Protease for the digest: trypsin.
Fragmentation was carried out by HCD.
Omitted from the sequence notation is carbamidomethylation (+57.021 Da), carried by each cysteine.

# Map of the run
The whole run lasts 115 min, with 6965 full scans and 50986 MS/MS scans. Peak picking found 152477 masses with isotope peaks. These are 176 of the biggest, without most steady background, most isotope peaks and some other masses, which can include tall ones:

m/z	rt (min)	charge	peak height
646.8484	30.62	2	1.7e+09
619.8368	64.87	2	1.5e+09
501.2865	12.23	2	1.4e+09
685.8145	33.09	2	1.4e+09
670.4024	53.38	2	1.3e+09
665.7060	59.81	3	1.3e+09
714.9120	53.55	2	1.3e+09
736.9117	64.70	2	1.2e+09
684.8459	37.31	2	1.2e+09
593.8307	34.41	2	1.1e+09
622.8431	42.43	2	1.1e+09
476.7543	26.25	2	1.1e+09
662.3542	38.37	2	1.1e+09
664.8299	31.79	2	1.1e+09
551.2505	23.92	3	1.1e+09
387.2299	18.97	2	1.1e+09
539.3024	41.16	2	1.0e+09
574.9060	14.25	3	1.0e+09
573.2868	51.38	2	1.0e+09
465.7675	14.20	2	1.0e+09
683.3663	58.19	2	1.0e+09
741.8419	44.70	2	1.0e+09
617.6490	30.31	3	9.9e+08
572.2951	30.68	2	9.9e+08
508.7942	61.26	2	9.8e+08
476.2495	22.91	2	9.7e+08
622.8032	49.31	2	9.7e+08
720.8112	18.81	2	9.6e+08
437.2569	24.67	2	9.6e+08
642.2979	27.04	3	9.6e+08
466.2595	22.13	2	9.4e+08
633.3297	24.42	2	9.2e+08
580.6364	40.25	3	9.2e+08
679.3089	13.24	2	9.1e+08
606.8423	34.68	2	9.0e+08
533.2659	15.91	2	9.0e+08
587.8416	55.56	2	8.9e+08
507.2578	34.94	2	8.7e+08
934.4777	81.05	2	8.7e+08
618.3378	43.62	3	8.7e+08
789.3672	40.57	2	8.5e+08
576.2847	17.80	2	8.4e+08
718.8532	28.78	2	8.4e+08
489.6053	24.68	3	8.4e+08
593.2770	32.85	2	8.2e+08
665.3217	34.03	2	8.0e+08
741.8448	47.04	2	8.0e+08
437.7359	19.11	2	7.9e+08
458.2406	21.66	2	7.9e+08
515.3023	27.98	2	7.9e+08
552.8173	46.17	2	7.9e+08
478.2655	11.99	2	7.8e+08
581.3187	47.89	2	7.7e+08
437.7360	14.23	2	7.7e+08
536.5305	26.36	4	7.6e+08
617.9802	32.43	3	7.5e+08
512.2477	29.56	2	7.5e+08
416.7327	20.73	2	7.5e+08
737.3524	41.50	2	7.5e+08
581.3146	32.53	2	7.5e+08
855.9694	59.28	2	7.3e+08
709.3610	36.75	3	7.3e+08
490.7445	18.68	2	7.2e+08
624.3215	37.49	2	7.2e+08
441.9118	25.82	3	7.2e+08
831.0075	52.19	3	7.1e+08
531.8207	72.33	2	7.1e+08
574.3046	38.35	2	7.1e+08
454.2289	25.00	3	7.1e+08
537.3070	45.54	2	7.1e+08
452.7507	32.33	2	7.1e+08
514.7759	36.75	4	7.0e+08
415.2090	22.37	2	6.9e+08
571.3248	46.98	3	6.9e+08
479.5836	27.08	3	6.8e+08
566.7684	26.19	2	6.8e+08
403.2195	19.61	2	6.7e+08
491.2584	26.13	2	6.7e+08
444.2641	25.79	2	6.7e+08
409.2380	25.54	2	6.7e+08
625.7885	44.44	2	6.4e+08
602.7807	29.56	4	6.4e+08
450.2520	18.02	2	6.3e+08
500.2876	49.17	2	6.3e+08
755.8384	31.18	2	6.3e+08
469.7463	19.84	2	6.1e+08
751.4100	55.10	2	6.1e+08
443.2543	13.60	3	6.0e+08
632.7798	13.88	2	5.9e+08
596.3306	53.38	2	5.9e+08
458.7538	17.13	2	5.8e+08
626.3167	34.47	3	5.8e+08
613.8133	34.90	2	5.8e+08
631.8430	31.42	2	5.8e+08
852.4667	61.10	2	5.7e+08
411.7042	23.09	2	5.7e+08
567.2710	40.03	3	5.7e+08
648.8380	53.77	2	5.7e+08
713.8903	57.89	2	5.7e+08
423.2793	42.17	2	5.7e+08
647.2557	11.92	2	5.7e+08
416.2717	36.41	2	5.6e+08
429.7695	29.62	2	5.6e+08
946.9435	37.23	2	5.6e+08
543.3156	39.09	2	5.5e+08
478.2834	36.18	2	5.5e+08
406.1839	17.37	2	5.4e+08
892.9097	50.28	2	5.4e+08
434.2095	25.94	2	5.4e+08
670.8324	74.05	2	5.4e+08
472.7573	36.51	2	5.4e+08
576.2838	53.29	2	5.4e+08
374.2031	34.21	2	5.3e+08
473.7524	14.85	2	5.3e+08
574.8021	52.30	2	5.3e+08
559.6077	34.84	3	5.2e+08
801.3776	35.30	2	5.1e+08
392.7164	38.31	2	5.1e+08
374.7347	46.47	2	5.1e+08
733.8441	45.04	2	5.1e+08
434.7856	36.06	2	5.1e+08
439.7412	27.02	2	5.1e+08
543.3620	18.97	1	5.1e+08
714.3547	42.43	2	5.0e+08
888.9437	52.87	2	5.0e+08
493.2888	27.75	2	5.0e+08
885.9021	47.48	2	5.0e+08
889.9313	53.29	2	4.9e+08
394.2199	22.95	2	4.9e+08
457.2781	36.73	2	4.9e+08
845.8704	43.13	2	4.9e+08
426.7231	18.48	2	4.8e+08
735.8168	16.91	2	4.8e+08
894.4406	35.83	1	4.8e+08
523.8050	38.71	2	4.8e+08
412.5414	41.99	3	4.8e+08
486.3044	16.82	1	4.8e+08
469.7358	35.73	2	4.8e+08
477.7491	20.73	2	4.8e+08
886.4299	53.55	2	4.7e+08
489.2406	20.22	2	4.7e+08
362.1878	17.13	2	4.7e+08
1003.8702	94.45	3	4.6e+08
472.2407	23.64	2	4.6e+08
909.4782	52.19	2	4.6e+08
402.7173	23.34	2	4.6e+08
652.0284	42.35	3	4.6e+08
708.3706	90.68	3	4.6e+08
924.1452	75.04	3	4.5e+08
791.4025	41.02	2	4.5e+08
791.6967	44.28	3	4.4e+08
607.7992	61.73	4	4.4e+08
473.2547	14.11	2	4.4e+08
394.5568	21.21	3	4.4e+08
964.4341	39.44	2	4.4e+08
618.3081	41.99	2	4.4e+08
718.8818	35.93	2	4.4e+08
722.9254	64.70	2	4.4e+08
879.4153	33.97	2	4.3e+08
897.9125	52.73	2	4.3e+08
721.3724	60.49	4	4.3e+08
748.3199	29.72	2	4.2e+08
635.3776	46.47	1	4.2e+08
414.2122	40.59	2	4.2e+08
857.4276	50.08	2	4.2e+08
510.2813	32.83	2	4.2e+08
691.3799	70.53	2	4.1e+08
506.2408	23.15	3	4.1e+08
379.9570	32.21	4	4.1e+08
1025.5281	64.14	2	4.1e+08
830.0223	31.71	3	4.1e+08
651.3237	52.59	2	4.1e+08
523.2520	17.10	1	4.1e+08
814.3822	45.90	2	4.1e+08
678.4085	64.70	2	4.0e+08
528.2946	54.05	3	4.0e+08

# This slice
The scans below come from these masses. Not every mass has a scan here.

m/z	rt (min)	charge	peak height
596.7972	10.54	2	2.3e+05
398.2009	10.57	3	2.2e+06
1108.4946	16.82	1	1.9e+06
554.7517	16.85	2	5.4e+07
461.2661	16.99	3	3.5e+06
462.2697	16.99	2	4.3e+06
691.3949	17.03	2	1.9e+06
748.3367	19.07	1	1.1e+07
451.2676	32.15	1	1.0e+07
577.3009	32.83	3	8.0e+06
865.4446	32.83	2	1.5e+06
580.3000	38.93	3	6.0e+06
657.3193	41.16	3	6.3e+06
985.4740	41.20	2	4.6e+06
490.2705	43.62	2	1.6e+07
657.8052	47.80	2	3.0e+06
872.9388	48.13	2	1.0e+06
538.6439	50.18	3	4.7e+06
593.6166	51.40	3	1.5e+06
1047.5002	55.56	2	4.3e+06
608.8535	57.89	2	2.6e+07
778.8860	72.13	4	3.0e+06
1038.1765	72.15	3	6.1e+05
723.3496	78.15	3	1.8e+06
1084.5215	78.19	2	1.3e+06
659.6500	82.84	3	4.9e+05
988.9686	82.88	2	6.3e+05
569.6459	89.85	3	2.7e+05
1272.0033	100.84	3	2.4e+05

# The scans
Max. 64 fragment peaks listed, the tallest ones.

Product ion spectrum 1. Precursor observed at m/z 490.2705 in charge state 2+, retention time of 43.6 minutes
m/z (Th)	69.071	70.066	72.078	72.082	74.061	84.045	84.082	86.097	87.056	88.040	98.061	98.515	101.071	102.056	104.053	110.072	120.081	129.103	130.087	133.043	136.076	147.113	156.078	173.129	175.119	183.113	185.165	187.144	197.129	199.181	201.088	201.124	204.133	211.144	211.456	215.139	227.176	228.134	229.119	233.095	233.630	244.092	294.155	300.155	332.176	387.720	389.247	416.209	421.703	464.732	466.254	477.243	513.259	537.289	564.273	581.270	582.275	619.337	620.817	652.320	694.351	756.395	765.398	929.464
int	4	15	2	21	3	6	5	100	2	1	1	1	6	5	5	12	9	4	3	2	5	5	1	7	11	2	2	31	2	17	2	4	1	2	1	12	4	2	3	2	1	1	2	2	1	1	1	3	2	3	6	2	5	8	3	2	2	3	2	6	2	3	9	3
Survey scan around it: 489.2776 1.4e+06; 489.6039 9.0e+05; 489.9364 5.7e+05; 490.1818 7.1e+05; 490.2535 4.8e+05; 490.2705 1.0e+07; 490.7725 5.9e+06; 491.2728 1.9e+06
Sequence: unknown

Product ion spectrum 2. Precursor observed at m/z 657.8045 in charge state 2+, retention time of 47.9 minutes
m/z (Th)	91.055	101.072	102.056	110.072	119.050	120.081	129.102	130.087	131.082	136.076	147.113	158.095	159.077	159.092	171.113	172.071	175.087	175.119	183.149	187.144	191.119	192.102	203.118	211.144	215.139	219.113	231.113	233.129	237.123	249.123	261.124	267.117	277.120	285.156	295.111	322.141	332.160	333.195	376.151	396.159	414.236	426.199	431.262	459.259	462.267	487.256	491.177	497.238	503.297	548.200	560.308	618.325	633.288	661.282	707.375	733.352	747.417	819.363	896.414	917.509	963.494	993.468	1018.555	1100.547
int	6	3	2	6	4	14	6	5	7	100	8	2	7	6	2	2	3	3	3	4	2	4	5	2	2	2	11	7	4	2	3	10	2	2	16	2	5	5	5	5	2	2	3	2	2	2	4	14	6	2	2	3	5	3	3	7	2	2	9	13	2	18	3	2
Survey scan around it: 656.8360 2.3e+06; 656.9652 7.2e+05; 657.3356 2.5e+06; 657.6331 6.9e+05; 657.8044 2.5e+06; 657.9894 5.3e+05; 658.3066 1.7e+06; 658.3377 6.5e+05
Sequence: SAYPYDDGLWK [confident]
Interpreted peaks: 147.113 (y1), 333.195 (y2), 503.297 (y4), 618.325 (y5), 733.352 (y6), 896.414 (y7), 993.468 (y8), 497.238 (y8^2+), 159.077 (b2), 322.141 (b3), 129.102 (y1-H2O), 130.087 (y1-NH3), 131.082 (a2), 171.113 (int. GL), 233.129 (int. YP-CO), 261.124 (int. YP), 332.160 (int. AYP), 376.151 (int. PYD), 491.177 (int. PYDD), 548.200 (int. PYDDG), 661.282 (int. PYDDGL), 136.076 (immonium Y), 159.092 (immonium W)
Probable second peptide in the scan: M[Oxidation]FTPLFEQGVK (2+), giving 295.111 (b2), 396.159 (b3), 431.262 (y4), 560.308 (y5), 707.375 (y6), 917.509 (y8), 1018.555 (y9)

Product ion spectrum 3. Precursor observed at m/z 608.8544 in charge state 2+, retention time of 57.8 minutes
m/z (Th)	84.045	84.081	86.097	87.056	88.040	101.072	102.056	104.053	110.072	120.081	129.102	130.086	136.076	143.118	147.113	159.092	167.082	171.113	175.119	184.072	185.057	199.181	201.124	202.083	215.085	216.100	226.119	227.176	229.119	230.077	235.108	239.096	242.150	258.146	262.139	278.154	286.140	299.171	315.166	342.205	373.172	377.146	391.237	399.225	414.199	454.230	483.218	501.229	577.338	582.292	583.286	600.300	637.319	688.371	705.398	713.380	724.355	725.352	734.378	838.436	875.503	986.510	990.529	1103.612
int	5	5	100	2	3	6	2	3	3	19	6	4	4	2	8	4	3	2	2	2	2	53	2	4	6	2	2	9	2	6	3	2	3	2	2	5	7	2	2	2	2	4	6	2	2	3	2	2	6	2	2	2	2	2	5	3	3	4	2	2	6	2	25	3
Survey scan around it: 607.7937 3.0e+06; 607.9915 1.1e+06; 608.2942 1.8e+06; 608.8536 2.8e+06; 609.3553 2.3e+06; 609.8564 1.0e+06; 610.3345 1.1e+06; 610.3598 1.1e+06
Sequence: LIDGLQSVLMK [confident]
Interpreted peaks: 147.113 (y1), 278.154 (y2), 391.237 (y3), 577.338 (y5), 705.398 (y6), 875.503 (y8), 990.529 (y9), 1103.612 (y10), 227.176 (b2), 342.205 (b3), 399.225 (b4), 129.102 (y1-H2O), 130.086 (y1-NH3), 688.371 (y6-NH3), 199.181 (a2), 143.118 (int. GL-CO), 171.113 (int. GL), 201.124 (int. ID-CO), 216.100 (int. QS), 229.119 (int. ID), 242.150 (int. LQ), 286.140 (int. IDG), 299.171 (int. GLQ), 315.166 (int. QSV), 414.199 (int. DGLQ), 84.045 (immonium Q-NH3), 84.081 (immonium K-NH3), 86.097 (immonium L/I), 88.040 (immonium D), 101.072 (immonium Q), 104.053 (immonium M)

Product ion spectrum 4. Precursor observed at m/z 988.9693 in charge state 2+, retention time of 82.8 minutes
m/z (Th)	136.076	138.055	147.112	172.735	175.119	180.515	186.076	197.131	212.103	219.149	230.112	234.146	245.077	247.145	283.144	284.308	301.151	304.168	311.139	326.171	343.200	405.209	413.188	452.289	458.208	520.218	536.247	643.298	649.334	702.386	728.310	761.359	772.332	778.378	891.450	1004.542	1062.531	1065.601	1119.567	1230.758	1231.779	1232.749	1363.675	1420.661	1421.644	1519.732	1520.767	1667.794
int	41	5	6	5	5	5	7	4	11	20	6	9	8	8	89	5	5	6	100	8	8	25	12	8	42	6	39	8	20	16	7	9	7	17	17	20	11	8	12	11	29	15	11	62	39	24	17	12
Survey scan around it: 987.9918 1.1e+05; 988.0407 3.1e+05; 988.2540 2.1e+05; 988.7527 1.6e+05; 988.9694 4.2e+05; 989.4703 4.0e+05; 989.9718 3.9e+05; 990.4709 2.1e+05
Sequence: FYFVGDEDLLEIMGNSK [confident]
Interpreted peaks: 147.112 (y1), 234.146 (y2), 405.209 (y4), 536.247 (y5), 649.334 (y6), 778.378 (y7), 891.450 (y8), 1004.542 (y9), 1119.567 (y10), 1420.661 (y13), 1519.732 (y14), 311.139 (b2), 458.208 (b3), 761.359 (y7-NH3), 283.144 (a2), 219.149 (int. FV-CO), 245.077 (int. DE), 247.145 (int. FV), 304.168 (int. FVG), 136.076 (immonium Y)

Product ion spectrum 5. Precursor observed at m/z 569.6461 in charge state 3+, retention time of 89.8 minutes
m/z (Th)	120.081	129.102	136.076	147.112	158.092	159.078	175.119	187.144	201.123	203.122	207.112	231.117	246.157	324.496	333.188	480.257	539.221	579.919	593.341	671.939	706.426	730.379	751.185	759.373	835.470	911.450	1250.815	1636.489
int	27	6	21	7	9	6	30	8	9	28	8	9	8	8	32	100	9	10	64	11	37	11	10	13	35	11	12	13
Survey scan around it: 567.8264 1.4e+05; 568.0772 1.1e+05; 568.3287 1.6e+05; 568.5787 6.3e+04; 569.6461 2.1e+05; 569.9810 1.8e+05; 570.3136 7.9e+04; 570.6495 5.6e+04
Sequence: MVQTLDALELLFSAR [confident]
Interpreted peaks: 175.119 (y1), 246.157 (y2), 333.188 (y3), 480.257 (y4), 593.341 (y5), 706.426 (y6), 835.470 (y7), 231.117 (b2), 759.373 (b7), 158.092 (y1-NH3), 203.122 (a2), 159.078 (int. SA), 120.081 (immonium F)

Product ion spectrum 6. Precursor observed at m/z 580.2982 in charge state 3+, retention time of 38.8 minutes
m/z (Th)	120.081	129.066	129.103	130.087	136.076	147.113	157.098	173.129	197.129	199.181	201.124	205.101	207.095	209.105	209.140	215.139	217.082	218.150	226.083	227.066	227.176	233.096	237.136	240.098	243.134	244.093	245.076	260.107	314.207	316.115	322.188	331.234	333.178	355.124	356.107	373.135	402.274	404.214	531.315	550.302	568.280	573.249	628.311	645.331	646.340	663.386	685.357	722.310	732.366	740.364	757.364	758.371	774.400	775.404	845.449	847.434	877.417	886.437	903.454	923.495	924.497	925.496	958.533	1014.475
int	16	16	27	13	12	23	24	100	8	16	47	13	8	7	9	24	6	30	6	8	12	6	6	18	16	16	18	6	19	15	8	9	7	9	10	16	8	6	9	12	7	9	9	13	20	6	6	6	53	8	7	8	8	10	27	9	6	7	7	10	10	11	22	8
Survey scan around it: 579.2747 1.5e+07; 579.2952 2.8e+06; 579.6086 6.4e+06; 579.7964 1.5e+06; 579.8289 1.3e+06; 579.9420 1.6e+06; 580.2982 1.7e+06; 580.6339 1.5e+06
Sequence: LEQLGLAHEEIMNNK [probable]
Interpreted peaks: 147.113 (y1), 877.417 (y7), 1014.475 (y8), 628.311 (y11^2+), 243.134 (b2), 129.103 (y1-H2O), 130.087 (y1-NH3), 740.364 (y13-NH3^2+), 845.449 (b8-NH3), 215.139 (a2)

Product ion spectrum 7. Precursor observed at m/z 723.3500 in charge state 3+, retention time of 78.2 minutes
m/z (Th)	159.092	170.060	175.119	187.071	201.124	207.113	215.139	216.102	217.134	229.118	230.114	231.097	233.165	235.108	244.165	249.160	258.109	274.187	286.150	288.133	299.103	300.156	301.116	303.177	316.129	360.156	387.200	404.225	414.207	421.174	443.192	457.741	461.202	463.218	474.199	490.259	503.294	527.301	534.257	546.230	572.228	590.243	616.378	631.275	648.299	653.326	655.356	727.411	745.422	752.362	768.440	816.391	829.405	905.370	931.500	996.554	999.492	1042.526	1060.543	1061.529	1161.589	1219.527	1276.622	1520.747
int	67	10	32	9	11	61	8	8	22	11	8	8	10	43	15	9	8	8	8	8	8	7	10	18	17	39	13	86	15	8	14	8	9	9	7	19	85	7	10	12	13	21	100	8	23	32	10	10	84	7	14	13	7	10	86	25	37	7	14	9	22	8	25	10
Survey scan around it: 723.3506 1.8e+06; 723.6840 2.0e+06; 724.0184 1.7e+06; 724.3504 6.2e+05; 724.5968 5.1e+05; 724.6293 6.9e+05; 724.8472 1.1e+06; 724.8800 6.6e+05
Sequence: AYIDANPFDTEWELVTQR [confident]
Interpreted peaks: 175.119 (y1), 303.177 (y2), 404.225 (y3), 503.294 (y4), 616.378 (y5), 745.422 (y6), 931.500 (y7), 1060.543 (y8), 1161.589 (y9), 1276.622 (y10), 1520.747 (y12), 235.108 (b2), 463.218 (b4), 534.257 (b5), 648.299 (b6), 286.150 (y2-NH3), 387.200 (y3-NH3), 727.411 (y6-H2O), 457.741 (y7-NH3^2+), 1042.526 (y8-H2O), 752.362 (y12-NH3^2+), 631.275 (b6-NH3), 1219.527 (b11-H2O), 207.113 (a2), 187.071 (int. DA), 201.124 (int. VT), 229.118 (int. ID), 230.114 (int. TQ), 231.097 (int. TE), 288.133 (int. EW-CO), 300.156 (int. IDA), 301.116 (int. DAN), 316.129 (int. EW), 360.156 (int. PFD), 461.202 (int. PFDT), 474.199 (int. NPFD), 590.243 (int. PFDTE), 159.092 (immonium W)

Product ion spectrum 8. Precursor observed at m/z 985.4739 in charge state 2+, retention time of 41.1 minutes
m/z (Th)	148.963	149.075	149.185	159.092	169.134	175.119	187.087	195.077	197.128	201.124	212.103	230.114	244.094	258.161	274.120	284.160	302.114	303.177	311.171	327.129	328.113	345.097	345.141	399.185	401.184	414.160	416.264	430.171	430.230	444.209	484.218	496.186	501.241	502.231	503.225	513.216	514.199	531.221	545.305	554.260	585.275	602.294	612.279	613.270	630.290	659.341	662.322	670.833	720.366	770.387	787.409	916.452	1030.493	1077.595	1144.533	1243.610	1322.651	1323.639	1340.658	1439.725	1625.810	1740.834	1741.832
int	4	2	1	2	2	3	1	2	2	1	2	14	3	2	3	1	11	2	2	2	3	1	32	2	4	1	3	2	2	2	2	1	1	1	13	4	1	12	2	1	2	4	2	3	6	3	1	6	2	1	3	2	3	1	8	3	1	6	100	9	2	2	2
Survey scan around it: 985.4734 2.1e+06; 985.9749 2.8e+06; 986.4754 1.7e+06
Sequence: TQDWVPVNNEQNELQR [confident]
Interpreted peaks: 175.119 (y1), 303.177 (y2), 416.264 (y3), 545.305 (y4), 787.409 (y6), 916.452 (y7), 1030.493 (y8), 1144.533 (y9), 1243.610 (y10), 1340.658 (y11), 670.833 (y11^2+), 1439.725 (y12), 720.366 (y12^2+), 1625.810 (y13), 1740.834 (y14), 230.114 (b2), 345.141 (b3), 531.221 (b4), 630.290 (b5), 770.387 (y6-NH3), 1322.651 (y11-H2O), 1323.639 (y11-NH3), 662.322 (y11-NH3^2+), 212.103 (b2-H2O), 327.129 (b3-H2O), 328.113 (b3-NH3), 514.199 (b4-NH3), 612.279 (b5-H2O), 503.225 (a4), 602.294 (a5), 169.134 (int. VP-CO), 197.128 (int. VP), 244.094 (int. QD), 274.120 (int. DW-CO), 302.114 (int. DW), 311.171 (int. PVN), 401.184 (int. DWV), 430.171 (int. QDW), 554.260 (int. PVNNE), 159.092 (immonium W), 1741.832 (y14 13C)

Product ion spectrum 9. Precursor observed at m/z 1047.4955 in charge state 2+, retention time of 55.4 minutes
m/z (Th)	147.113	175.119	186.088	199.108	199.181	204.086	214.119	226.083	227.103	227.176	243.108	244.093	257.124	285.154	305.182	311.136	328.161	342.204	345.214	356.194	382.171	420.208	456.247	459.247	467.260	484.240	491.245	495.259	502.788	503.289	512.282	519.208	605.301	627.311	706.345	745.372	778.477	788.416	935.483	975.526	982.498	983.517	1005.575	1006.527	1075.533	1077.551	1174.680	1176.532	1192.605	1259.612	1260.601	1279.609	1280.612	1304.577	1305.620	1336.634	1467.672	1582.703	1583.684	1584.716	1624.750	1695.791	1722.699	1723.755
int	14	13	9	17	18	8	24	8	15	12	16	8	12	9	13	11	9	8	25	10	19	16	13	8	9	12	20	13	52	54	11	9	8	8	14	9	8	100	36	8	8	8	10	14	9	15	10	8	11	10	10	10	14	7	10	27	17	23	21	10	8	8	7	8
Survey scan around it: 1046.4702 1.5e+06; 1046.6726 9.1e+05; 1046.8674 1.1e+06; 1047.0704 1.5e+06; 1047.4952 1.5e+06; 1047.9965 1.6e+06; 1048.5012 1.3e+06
Sequence: AAAANLDMGSDAAFPSLADASK [confident]
Interpreted peaks: 147.113 (y1), 305.182 (y3), 420.208 (y4), 491.245 (y5), 788.416 (y8), 935.483 (y9), 1006.527 (y10), 1077.551 (y11), 1279.609 (y13), 1336.634 (y14), 1467.672 (y15), 1582.703 (y16), 1695.791 (y17), 214.119 (b3), 285.154 (b4), 512.282 (b6), 627.311 (b7), 382.171 (b5-NH3), 495.259 (b6-NH3), 186.088 (int. AN), 257.124 (int. AAN), 328.161 (int. AAAN), 484.240 (int. PSLAD), 1280.612 (y13 13C)

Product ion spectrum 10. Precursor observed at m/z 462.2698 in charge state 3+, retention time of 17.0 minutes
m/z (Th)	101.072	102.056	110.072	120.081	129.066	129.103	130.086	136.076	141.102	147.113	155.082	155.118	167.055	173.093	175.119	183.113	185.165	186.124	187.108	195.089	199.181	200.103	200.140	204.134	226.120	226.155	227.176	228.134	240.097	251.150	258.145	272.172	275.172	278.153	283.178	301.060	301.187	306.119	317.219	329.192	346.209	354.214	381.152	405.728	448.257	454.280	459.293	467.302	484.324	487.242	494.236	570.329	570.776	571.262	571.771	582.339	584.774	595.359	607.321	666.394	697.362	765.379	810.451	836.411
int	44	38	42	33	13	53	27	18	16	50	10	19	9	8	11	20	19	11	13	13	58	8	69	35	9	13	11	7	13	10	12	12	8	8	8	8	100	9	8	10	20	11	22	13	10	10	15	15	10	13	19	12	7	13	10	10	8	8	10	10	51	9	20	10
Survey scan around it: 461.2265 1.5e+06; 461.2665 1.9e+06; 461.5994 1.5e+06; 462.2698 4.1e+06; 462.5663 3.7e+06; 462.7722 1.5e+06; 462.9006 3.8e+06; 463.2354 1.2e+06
Sequence: KPQIQAEQLAQK isolated at M+3 [confident]
Interpreted peaks: 147.113 (y1), 275.172 (y2), 346.209 (y3), 459.293 (y4), 226.155 (b2), 354.214 (b3), 467.302 (b4), 595.359 (b5), 666.394 (b6), 129.103 (y1-H2O), 130.086 (y1-NH3), 258.145 (y2-NH3), 570.329 (y5-NH3), 101.072 (immonium Q), 102.056 (immonium E)

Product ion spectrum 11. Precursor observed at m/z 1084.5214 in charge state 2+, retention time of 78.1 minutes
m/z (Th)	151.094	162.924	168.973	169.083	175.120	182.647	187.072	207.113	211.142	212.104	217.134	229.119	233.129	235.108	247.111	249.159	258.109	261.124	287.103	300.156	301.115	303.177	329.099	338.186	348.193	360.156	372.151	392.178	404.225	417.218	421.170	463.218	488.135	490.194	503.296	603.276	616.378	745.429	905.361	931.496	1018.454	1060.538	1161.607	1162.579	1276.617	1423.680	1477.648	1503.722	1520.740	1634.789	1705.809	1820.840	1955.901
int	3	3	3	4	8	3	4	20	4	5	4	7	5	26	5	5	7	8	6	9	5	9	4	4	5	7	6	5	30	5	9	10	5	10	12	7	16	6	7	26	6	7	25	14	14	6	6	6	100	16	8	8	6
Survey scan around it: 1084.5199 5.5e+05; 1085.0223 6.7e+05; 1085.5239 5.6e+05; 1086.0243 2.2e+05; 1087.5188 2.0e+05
Same neutral mass as scan 7, in a different charge state and at about the same time. Shared peaks include that scan's y4, y5, y6, y7, y8, y9, y10 and y12.
Sequence: AYIDANPFDTEWELVTQR [confident]
Interpreted peaks: 175.120 (y1), 303.177 (y2), 404.225 (y3), 503.296 (y4), 616.378 (y5), 745.429 (y6), 931.496 (y7), 1060.538 (y8), 1161.607 (y9), 1276.617 (y10), 1423.680 (y11), 1520.740 (y12), 1634.789 (y13), 1705.809 (y14), 1820.840 (y15), 235.108 (b2), 348.193 (b3), 463.218 (b4), 1503.722 (y12-NH3), 207.113 (a2), 187.072 (int. DA), 212.104 (int. NP), 229.119 (int. ID), 300.156 (int. IDA), 301.115 (int. DAN), 360.156 (int. PFD)

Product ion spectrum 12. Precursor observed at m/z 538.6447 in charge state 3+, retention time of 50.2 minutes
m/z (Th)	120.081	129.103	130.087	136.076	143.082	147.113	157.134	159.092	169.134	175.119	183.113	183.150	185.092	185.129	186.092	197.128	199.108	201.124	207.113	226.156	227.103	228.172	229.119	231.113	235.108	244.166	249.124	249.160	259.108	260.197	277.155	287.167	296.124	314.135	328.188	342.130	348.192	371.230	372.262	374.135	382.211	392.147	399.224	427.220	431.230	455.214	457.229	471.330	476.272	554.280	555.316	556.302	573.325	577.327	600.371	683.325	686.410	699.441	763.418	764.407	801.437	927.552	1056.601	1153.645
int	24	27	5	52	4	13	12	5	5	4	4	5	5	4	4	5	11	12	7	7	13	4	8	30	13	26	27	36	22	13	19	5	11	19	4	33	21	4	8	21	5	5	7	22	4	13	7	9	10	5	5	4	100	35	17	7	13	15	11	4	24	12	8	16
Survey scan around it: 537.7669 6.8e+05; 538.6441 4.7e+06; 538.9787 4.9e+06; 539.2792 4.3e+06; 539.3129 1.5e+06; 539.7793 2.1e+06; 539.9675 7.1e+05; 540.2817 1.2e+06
Sequence: IYALPEDIVEVKPK [confident]
Interpreted peaks: 147.113 (y1), 244.166 (y2), 372.262 (y3), 471.330 (y4), 600.371 (y5), 699.441 (y6), 927.552 (y8), 1056.601 (y9), 1153.645 (y10), 577.327 (y10^2+), 277.155 (b2), 348.192 (b3), 129.103 (y1-H2O), 130.087 (y1-NH3), 226.156 (y2-H2O), 249.160 (a2), 328.188 (int. DIV), 342.130 (int. PED), 455.214 (int. LPED), 457.229 (int. EDIV), 554.280 (int. PEDIV), 683.325 (int. PEDIVE), 136.076 (immonium Y)
Probable second peptide in the scan: EFDLPSELK (2+), giving 260.197 (y2), 392.147 (b3), 476.272 (y4), 573.325 (y5), 686.410 (y6), 801.437 (y7)

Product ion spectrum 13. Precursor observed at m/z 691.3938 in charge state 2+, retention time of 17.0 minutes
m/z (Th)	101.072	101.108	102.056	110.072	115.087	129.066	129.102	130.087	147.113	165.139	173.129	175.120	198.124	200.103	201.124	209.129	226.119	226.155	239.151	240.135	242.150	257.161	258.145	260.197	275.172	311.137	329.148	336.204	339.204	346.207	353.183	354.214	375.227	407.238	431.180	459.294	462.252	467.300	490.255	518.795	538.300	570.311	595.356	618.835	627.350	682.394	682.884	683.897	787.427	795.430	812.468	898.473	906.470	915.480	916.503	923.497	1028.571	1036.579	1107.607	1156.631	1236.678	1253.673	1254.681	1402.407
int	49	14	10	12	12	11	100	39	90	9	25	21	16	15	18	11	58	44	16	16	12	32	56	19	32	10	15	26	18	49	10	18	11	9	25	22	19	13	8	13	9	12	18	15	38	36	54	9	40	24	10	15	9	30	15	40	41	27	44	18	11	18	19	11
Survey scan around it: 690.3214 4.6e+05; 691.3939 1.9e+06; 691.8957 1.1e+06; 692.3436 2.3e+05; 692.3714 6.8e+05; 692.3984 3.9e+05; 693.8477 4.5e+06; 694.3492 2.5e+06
Sequence: KPQIQAEQLAQK [confident]
Interpreted peaks: 147.113 (y1), 275.172 (y2), 346.207 (y3), 459.294 (y4), 787.427 (y7), 915.480 (y8), 1028.571 (y9), 1156.631 (y10), 1253.673 (y11), 627.350 (y11^2+), 226.155 (b2), 354.214 (b3), 467.300 (b4), 595.356 (b5), 795.430 (b7), 923.497 (b8), 462.252 (b8^2+), 1036.579 (b9), 518.795 (b9^2+), 1107.607 (b10), 129.102 (y1-H2O), 130.087 (y1-NH3), 257.161 (y2-H2O), 258.145 (y2-NH3), 898.473 (y8-NH3), 570.311 (y10-NH3^2+), 1236.678 (y11-NH3), 618.835 (y11-NH3^2+), 209.129 (b2-NH3), 336.204 (b3-H2O), 906.470 (b8-NH3), 101.108 (a1), 682.394 (precursor-H2O^2+), 682.884 (precursor-NH3^2+), 198.124 (int. PQ-CO), 200.103 (int. QA), 226.119 (int. PQ), 242.150 (int. QI), 311.137 (int. QAE-H2O), 329.148 (int. QAE), 339.204 (int. PQI), 538.300 (int. PQIQA), 101.072 (immonium Q), 102.056 (immonium E), 1254.681 (y11 13C)

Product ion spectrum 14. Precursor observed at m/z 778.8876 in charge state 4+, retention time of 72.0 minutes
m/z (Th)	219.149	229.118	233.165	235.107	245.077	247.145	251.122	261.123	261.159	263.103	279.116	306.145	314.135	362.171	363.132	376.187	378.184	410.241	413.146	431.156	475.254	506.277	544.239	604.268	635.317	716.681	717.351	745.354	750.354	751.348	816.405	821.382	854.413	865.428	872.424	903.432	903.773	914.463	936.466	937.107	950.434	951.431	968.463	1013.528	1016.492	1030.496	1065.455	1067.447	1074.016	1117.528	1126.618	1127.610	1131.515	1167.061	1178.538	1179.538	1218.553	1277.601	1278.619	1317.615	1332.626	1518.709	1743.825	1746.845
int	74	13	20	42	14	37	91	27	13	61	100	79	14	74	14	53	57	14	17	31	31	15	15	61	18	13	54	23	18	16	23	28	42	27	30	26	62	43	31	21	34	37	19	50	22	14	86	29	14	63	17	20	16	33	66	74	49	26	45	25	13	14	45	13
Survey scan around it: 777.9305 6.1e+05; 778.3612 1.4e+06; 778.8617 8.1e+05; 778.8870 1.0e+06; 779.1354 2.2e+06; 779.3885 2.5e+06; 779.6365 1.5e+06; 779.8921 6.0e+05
Sequence: SAFVDFLVSSGMKPESIVSYNHLGNNDGK [probable]
Interpreted peaks: 604.268 (y6), 717.351 (y7), 854.413 (y8), 968.463 (y9), 1131.515 (y10), 1218.553 (y11), 1317.615 (y12), 1743.825 (y16), 872.424 (y16^2+), 936.466 (y17^2+), 1030.496 (y19^2+), 1074.016 (y20^2+), 1117.528 (y21^2+), 745.354 (y21^3+), 1167.061 (y22^2+), 903.432 (y25^3+), 306.145 (b3), 950.434 (y9-H2O), 951.431 (y9-NH3), 314.135 (int. PES), 362.171 (int. FVD), 363.132 (int. SSGM), 376.187 (int. DFL), 475.254 (int. VDFL), 903.773 (y25^3+ 13C)
Probable second peptide in the scan: MFVLDEADEMLSR (2+), giving 279.116 (b2), 378.184 (b3), 506.277 (y4), 635.317 (y5), 821.382 (y7), 1065.455 (y9), 1178.538 (y10), 1277.601 (y11)

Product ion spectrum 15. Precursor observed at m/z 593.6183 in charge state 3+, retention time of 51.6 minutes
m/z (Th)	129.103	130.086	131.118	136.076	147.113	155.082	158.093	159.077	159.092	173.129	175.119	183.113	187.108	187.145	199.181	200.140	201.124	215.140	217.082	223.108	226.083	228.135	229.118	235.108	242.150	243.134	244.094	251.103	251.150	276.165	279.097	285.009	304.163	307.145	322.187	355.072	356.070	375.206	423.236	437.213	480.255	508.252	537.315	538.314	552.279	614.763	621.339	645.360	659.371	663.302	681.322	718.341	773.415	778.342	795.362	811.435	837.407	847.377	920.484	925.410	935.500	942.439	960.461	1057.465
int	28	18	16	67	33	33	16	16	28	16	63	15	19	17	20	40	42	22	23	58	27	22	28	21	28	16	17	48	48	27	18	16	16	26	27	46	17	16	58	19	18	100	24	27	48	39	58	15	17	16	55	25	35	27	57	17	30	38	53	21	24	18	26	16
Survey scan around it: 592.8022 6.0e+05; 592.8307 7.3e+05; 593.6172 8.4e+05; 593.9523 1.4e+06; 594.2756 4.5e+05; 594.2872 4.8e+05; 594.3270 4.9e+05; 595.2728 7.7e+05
Sequence: LHADAITDFNEEFTR [confident]
Interpreted peaks: 175.119 (y1), 276.165 (y2), 423.236 (y3), 552.279 (y4), 681.322 (y5), 795.362 (y6), 942.439 (y7), 1057.465 (y8), 251.150 (b2), 322.187 (b3), 437.213 (b4), 508.252 (b5), 621.339 (b6), 837.407 (b8), 158.093 (y1-NH3), 663.302 (y5-H2O), 778.342 (y6-NH3), 925.410 (y7-NH3), 480.255 (a5)

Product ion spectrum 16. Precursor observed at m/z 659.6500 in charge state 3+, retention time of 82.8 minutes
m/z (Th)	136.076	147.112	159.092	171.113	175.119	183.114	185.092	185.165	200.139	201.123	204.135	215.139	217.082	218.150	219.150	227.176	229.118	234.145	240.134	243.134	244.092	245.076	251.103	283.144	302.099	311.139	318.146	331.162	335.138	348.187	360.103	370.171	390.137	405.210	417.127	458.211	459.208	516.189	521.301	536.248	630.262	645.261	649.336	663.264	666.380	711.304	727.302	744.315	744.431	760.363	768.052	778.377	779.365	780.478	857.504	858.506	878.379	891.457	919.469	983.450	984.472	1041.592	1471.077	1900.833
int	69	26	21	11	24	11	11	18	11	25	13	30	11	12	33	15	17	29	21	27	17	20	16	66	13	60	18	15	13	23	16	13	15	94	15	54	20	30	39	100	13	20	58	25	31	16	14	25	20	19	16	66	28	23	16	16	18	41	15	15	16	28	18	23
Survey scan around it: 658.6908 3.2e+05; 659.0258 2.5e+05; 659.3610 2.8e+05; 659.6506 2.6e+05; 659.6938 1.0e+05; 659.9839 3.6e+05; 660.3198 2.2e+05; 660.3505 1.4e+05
The same neutral mass as scan 4, in a different charge state and at about the same time. Shared peaks include scan 4's b3, y1, y2, y4, y5, y6, y7 and y8.
Sequence: FYFVGDEDLLEIMGNSK [confident]
Interpreted peaks: 147.112 (y1), 234.145 (y2), 348.187 (y3), 405.210 (y4), 536.248 (y5), 649.336 (y6), 778.377 (y7), 891.457 (y8), 760.363 (y14^2+), 311.139 (b2), 458.211 (b3), 331.162 (y3-NH3), 711.304 (b6-H2O), 283.144 (a2), 201.123 (int. DL-CO), 215.139 (int. LE-CO), 217.082 (int. DE-CO), 227.176 (int. LL), 229.118 (int. DL), 243.134 (int. LE), 245.076 (int. DE), 302.099 (int. GDE), 360.103 (int. DED), 417.127 (int. GDED), 136.076 (immonium Y)

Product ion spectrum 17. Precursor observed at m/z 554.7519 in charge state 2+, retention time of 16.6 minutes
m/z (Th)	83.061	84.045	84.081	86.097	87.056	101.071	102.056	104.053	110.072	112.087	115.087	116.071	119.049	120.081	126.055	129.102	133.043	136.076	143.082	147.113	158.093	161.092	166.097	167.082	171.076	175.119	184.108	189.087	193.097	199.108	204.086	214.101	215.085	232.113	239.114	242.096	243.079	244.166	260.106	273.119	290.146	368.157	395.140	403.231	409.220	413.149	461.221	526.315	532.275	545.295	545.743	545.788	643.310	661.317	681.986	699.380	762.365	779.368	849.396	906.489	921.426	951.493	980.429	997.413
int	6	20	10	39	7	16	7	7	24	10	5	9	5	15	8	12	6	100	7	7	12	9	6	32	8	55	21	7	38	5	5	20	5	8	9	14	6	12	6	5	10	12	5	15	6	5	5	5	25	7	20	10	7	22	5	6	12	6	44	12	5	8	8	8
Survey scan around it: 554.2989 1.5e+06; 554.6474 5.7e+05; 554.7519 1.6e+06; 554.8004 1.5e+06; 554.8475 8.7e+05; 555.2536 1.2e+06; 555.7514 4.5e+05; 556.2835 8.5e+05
Sequence: QMSTEEIDR [confident]
Interpreted peaks: 175.119 (y1), 290.146 (y2), 403.231 (y3), 532.275 (y4), 661.317 (y5), 762.365 (y6), 849.396 (y7), 980.429 (y8), 260.106 (b2), 158.093 (y1-NH3), 273.119 (y2-NH3), 643.310 (y5-H2O), 242.096 (b2-H2O), 243.079 (b2-NH3), 101.071 (a1), 232.113 (a2), 545.743 (precursor-H2O^2+), 84.045 (immonium E-H2O), 86.097 (immonium L/I), 102.056 (immonium E), 104.053 (immonium M), 112.087 (immonium R-NH3)

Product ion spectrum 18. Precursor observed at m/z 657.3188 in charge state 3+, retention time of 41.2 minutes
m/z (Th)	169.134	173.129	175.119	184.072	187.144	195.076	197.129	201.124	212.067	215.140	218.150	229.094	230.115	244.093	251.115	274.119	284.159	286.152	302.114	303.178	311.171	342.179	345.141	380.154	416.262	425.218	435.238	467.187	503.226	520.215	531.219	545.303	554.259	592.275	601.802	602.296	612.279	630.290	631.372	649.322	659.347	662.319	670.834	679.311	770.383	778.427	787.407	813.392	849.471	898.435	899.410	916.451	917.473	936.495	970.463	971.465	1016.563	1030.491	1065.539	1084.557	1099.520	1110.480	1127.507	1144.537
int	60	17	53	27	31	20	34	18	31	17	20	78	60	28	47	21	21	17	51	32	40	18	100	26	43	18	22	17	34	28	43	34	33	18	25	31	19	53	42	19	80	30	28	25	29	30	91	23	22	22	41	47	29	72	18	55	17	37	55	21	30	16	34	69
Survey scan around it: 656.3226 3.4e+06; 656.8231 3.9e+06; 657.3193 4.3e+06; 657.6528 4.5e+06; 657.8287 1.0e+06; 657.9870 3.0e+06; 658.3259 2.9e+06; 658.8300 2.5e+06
The same neutral mass as scan 8, in a different charge state and at about the same time. Shared peaks include scan 8's y2, y3, y4, y6, y7, y8, y9 and y11^2+.
Sequence: TQDWVPVNNEQNELQR [confident]
Interpreted peaks: 175.119 (y1), 303.178 (y2), 416.262 (y3), 545.303 (y4), 659.347 (y5), 787.407 (y6), 916.451 (y7), 1030.491 (y8), 1144.537 (y9), 670.834 (y11^2+), 230.115 (b2), 345.141 (b3), 531.219 (b4), 630.290 (b5), 286.152 (y2-NH3), 770.383 (y6-NH3), 898.435 (y7-H2O), 1127.507 (y9-NH3), 662.319 (y11-NH3^2+), 612.279 (b5-H2O), 503.226 (a4), 602.296 (a5), 169.134 (int. VP-CO), 197.129 (int. VP), 229.094 (int. NN), 244.093 (int. QD), 274.119 (int. DW-CO), 302.114 (int. DW), 311.171 (int. PVN), 425.218 (int. PVNN), 554.259 (int. PVNNE)

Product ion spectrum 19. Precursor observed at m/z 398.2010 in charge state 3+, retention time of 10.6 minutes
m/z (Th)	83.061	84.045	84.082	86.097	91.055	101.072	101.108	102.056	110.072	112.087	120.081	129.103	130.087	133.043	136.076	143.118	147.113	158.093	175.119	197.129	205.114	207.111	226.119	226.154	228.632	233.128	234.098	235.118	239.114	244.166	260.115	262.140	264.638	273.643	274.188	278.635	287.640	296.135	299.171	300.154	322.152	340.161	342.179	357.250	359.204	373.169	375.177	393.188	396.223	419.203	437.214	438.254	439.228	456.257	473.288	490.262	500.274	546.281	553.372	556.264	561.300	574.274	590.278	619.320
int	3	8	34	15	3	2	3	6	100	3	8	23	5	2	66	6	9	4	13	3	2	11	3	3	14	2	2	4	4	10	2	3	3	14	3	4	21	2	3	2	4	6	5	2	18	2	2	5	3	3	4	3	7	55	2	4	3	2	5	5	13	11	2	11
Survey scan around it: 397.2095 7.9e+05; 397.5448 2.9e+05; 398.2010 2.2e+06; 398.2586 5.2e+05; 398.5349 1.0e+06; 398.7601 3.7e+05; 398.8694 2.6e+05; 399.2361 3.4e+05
Sequence: HTTPHYPPSR [confident]
Interpreted peaks: 175.119 (y1), 359.204 (y3), 456.257 (y4), 228.632 (y4^2+), 619.320 (y5), 239.114 (b2), 340.161 (b3), 437.214 (b4), 574.274 (b5), 287.640 (b5^2+), 158.093 (y1-NH3), 342.179 (y3-NH3), 439.228 (y4-NH3), 322.152 (b3-H2O), 419.203 (b4-H2O), 556.264 (b5-H2O), 278.635 (b5-H2O^2+), 546.281 (a5), 235.118 (int. PH), 300.154 (int. TTP), 110.072 (immonium H), 112.087 (immonium R-NH3), 136.076 (immonium Y)

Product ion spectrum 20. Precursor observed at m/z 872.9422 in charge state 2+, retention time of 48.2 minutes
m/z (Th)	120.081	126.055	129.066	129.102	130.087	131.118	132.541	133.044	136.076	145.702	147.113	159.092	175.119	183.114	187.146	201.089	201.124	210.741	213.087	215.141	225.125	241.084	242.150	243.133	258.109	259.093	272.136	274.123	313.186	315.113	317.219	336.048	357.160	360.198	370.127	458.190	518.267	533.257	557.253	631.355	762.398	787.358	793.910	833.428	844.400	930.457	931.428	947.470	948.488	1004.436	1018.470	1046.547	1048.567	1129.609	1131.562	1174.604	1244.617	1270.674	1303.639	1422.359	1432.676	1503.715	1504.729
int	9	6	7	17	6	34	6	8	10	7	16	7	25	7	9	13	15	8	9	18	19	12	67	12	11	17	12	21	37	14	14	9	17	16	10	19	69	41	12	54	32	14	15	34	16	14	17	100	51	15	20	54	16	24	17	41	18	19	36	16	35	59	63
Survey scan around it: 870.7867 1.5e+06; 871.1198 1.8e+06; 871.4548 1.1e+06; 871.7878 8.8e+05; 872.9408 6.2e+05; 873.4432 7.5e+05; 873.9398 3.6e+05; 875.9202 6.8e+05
Sequence: LQAEEQVNAMLGTANR [confident]
Interpreted peaks: 175.119 (y1), 360.198 (y3), 518.267 (y5), 631.355 (y6), 762.398 (y7), 833.428 (y8), 947.470 (y9), 1046.547 (y10), 1174.604 (y11), 1303.639 (y12), 1432.676 (y13), 1503.715 (y14), 242.150 (b2), 313.186 (b3), 272.136 (y2-NH3), 225.125 (b2-NH3), 201.089 (int. AE), 241.084 (int. EE-H2O), 258.109 (int. EQ), 259.093 (int. EE), 458.190 (int. QAEE), 1504.729 (y14 13C)

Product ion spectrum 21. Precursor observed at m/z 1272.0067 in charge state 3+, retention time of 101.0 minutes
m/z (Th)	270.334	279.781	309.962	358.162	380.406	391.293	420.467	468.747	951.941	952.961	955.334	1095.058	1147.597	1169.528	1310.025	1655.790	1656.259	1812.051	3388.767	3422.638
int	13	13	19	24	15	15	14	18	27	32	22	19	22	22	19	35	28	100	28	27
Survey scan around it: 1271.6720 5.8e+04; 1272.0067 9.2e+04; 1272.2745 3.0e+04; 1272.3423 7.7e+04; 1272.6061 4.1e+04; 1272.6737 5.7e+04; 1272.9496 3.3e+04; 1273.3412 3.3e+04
Sequence: VPFNYINEDGTTTALEHVPVEILLSEITGPAAFVR isolated at M+1 [possible]
Interpreted peaks: 1147.597 (y11), 1812.051 (y17), 951.941 (b17^2+)

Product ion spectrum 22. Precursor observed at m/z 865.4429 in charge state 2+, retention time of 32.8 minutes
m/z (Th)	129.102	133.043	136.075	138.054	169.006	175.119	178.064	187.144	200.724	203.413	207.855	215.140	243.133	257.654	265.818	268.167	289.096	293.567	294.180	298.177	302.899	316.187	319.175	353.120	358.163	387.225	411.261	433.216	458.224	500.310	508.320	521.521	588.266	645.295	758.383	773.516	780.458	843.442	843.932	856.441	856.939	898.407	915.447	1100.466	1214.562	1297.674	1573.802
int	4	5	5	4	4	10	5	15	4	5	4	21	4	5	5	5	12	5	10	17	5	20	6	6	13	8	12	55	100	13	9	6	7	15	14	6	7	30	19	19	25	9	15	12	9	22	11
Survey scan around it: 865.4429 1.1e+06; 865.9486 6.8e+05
Sequence: TLTIALSDGGRPDNSGR [confident]
Interpreted peaks: 175.119 (y1), 319.175 (y3), 433.216 (y4), 645.295 (y6), 915.447 (y9), 458.224 (y9^2+), 758.383 (y15^2+), 215.140 (b2), 316.187 (b3), 500.310 (b5), 1297.674 (b13), 898.407 (y9-NH3), 1100.466 (y11-NH3), 298.177 (b3-H2O), 411.261 (b4-H2O), 187.144 (a2), 856.441 (precursor-H2O^2+), 856.939 (precursor-NH3^2+)

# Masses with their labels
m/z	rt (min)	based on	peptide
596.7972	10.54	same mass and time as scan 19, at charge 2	HTTPHYPPSR
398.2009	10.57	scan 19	HTTPHYPPSR
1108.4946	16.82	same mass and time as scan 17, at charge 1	QMSTEEIDR
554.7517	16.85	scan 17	QMSTEEIDR
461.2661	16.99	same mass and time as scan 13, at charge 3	KPQIQAEQLAQK
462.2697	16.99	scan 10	KPQIQAEQLAQK isolated at M+3
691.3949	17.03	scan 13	KPQIQAEQLAQK
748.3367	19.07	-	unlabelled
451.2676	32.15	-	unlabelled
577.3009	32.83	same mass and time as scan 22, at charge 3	TLTIALSDGGRPDNSGR
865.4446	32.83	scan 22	TLTIALSDGGRPDNSGR
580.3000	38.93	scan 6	LEQLGLAHEEIMNNK
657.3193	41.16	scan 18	TQDWVPVNNEQNELQR
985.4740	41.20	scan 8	TQDWVPVNNEQNELQR
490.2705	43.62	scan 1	unlabelled
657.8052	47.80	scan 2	SAYPYDDGLWK
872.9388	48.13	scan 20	LQAEEQVNAMLGTANR
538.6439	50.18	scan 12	IYALPEDIVEVKPK
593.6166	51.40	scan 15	LHADAITDFNEEFTR
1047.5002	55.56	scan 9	AAAANLDMGSDAAFPSLADASK
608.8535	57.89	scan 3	LIDGLQSVLMK
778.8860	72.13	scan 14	SAFVDFLVSSGMKPESIVSYNHLGNNDGK
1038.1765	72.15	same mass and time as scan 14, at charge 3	SAFVDFLVSSGMKPESIVSYNHLGNNDGK
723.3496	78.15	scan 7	AYIDANPFDTEWELVTQR
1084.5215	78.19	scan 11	AYIDANPFDTEWELVTQR
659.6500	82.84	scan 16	FYFVGDEDLLEIMGNSK
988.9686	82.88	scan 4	FYFVGDEDLLEIMGNSK
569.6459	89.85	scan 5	MVQTLDALELLFSAR
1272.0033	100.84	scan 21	VPFNYINEDGTTTALEHVPVEILLSEITGPAAFVR isolated at M+1 (uncertain)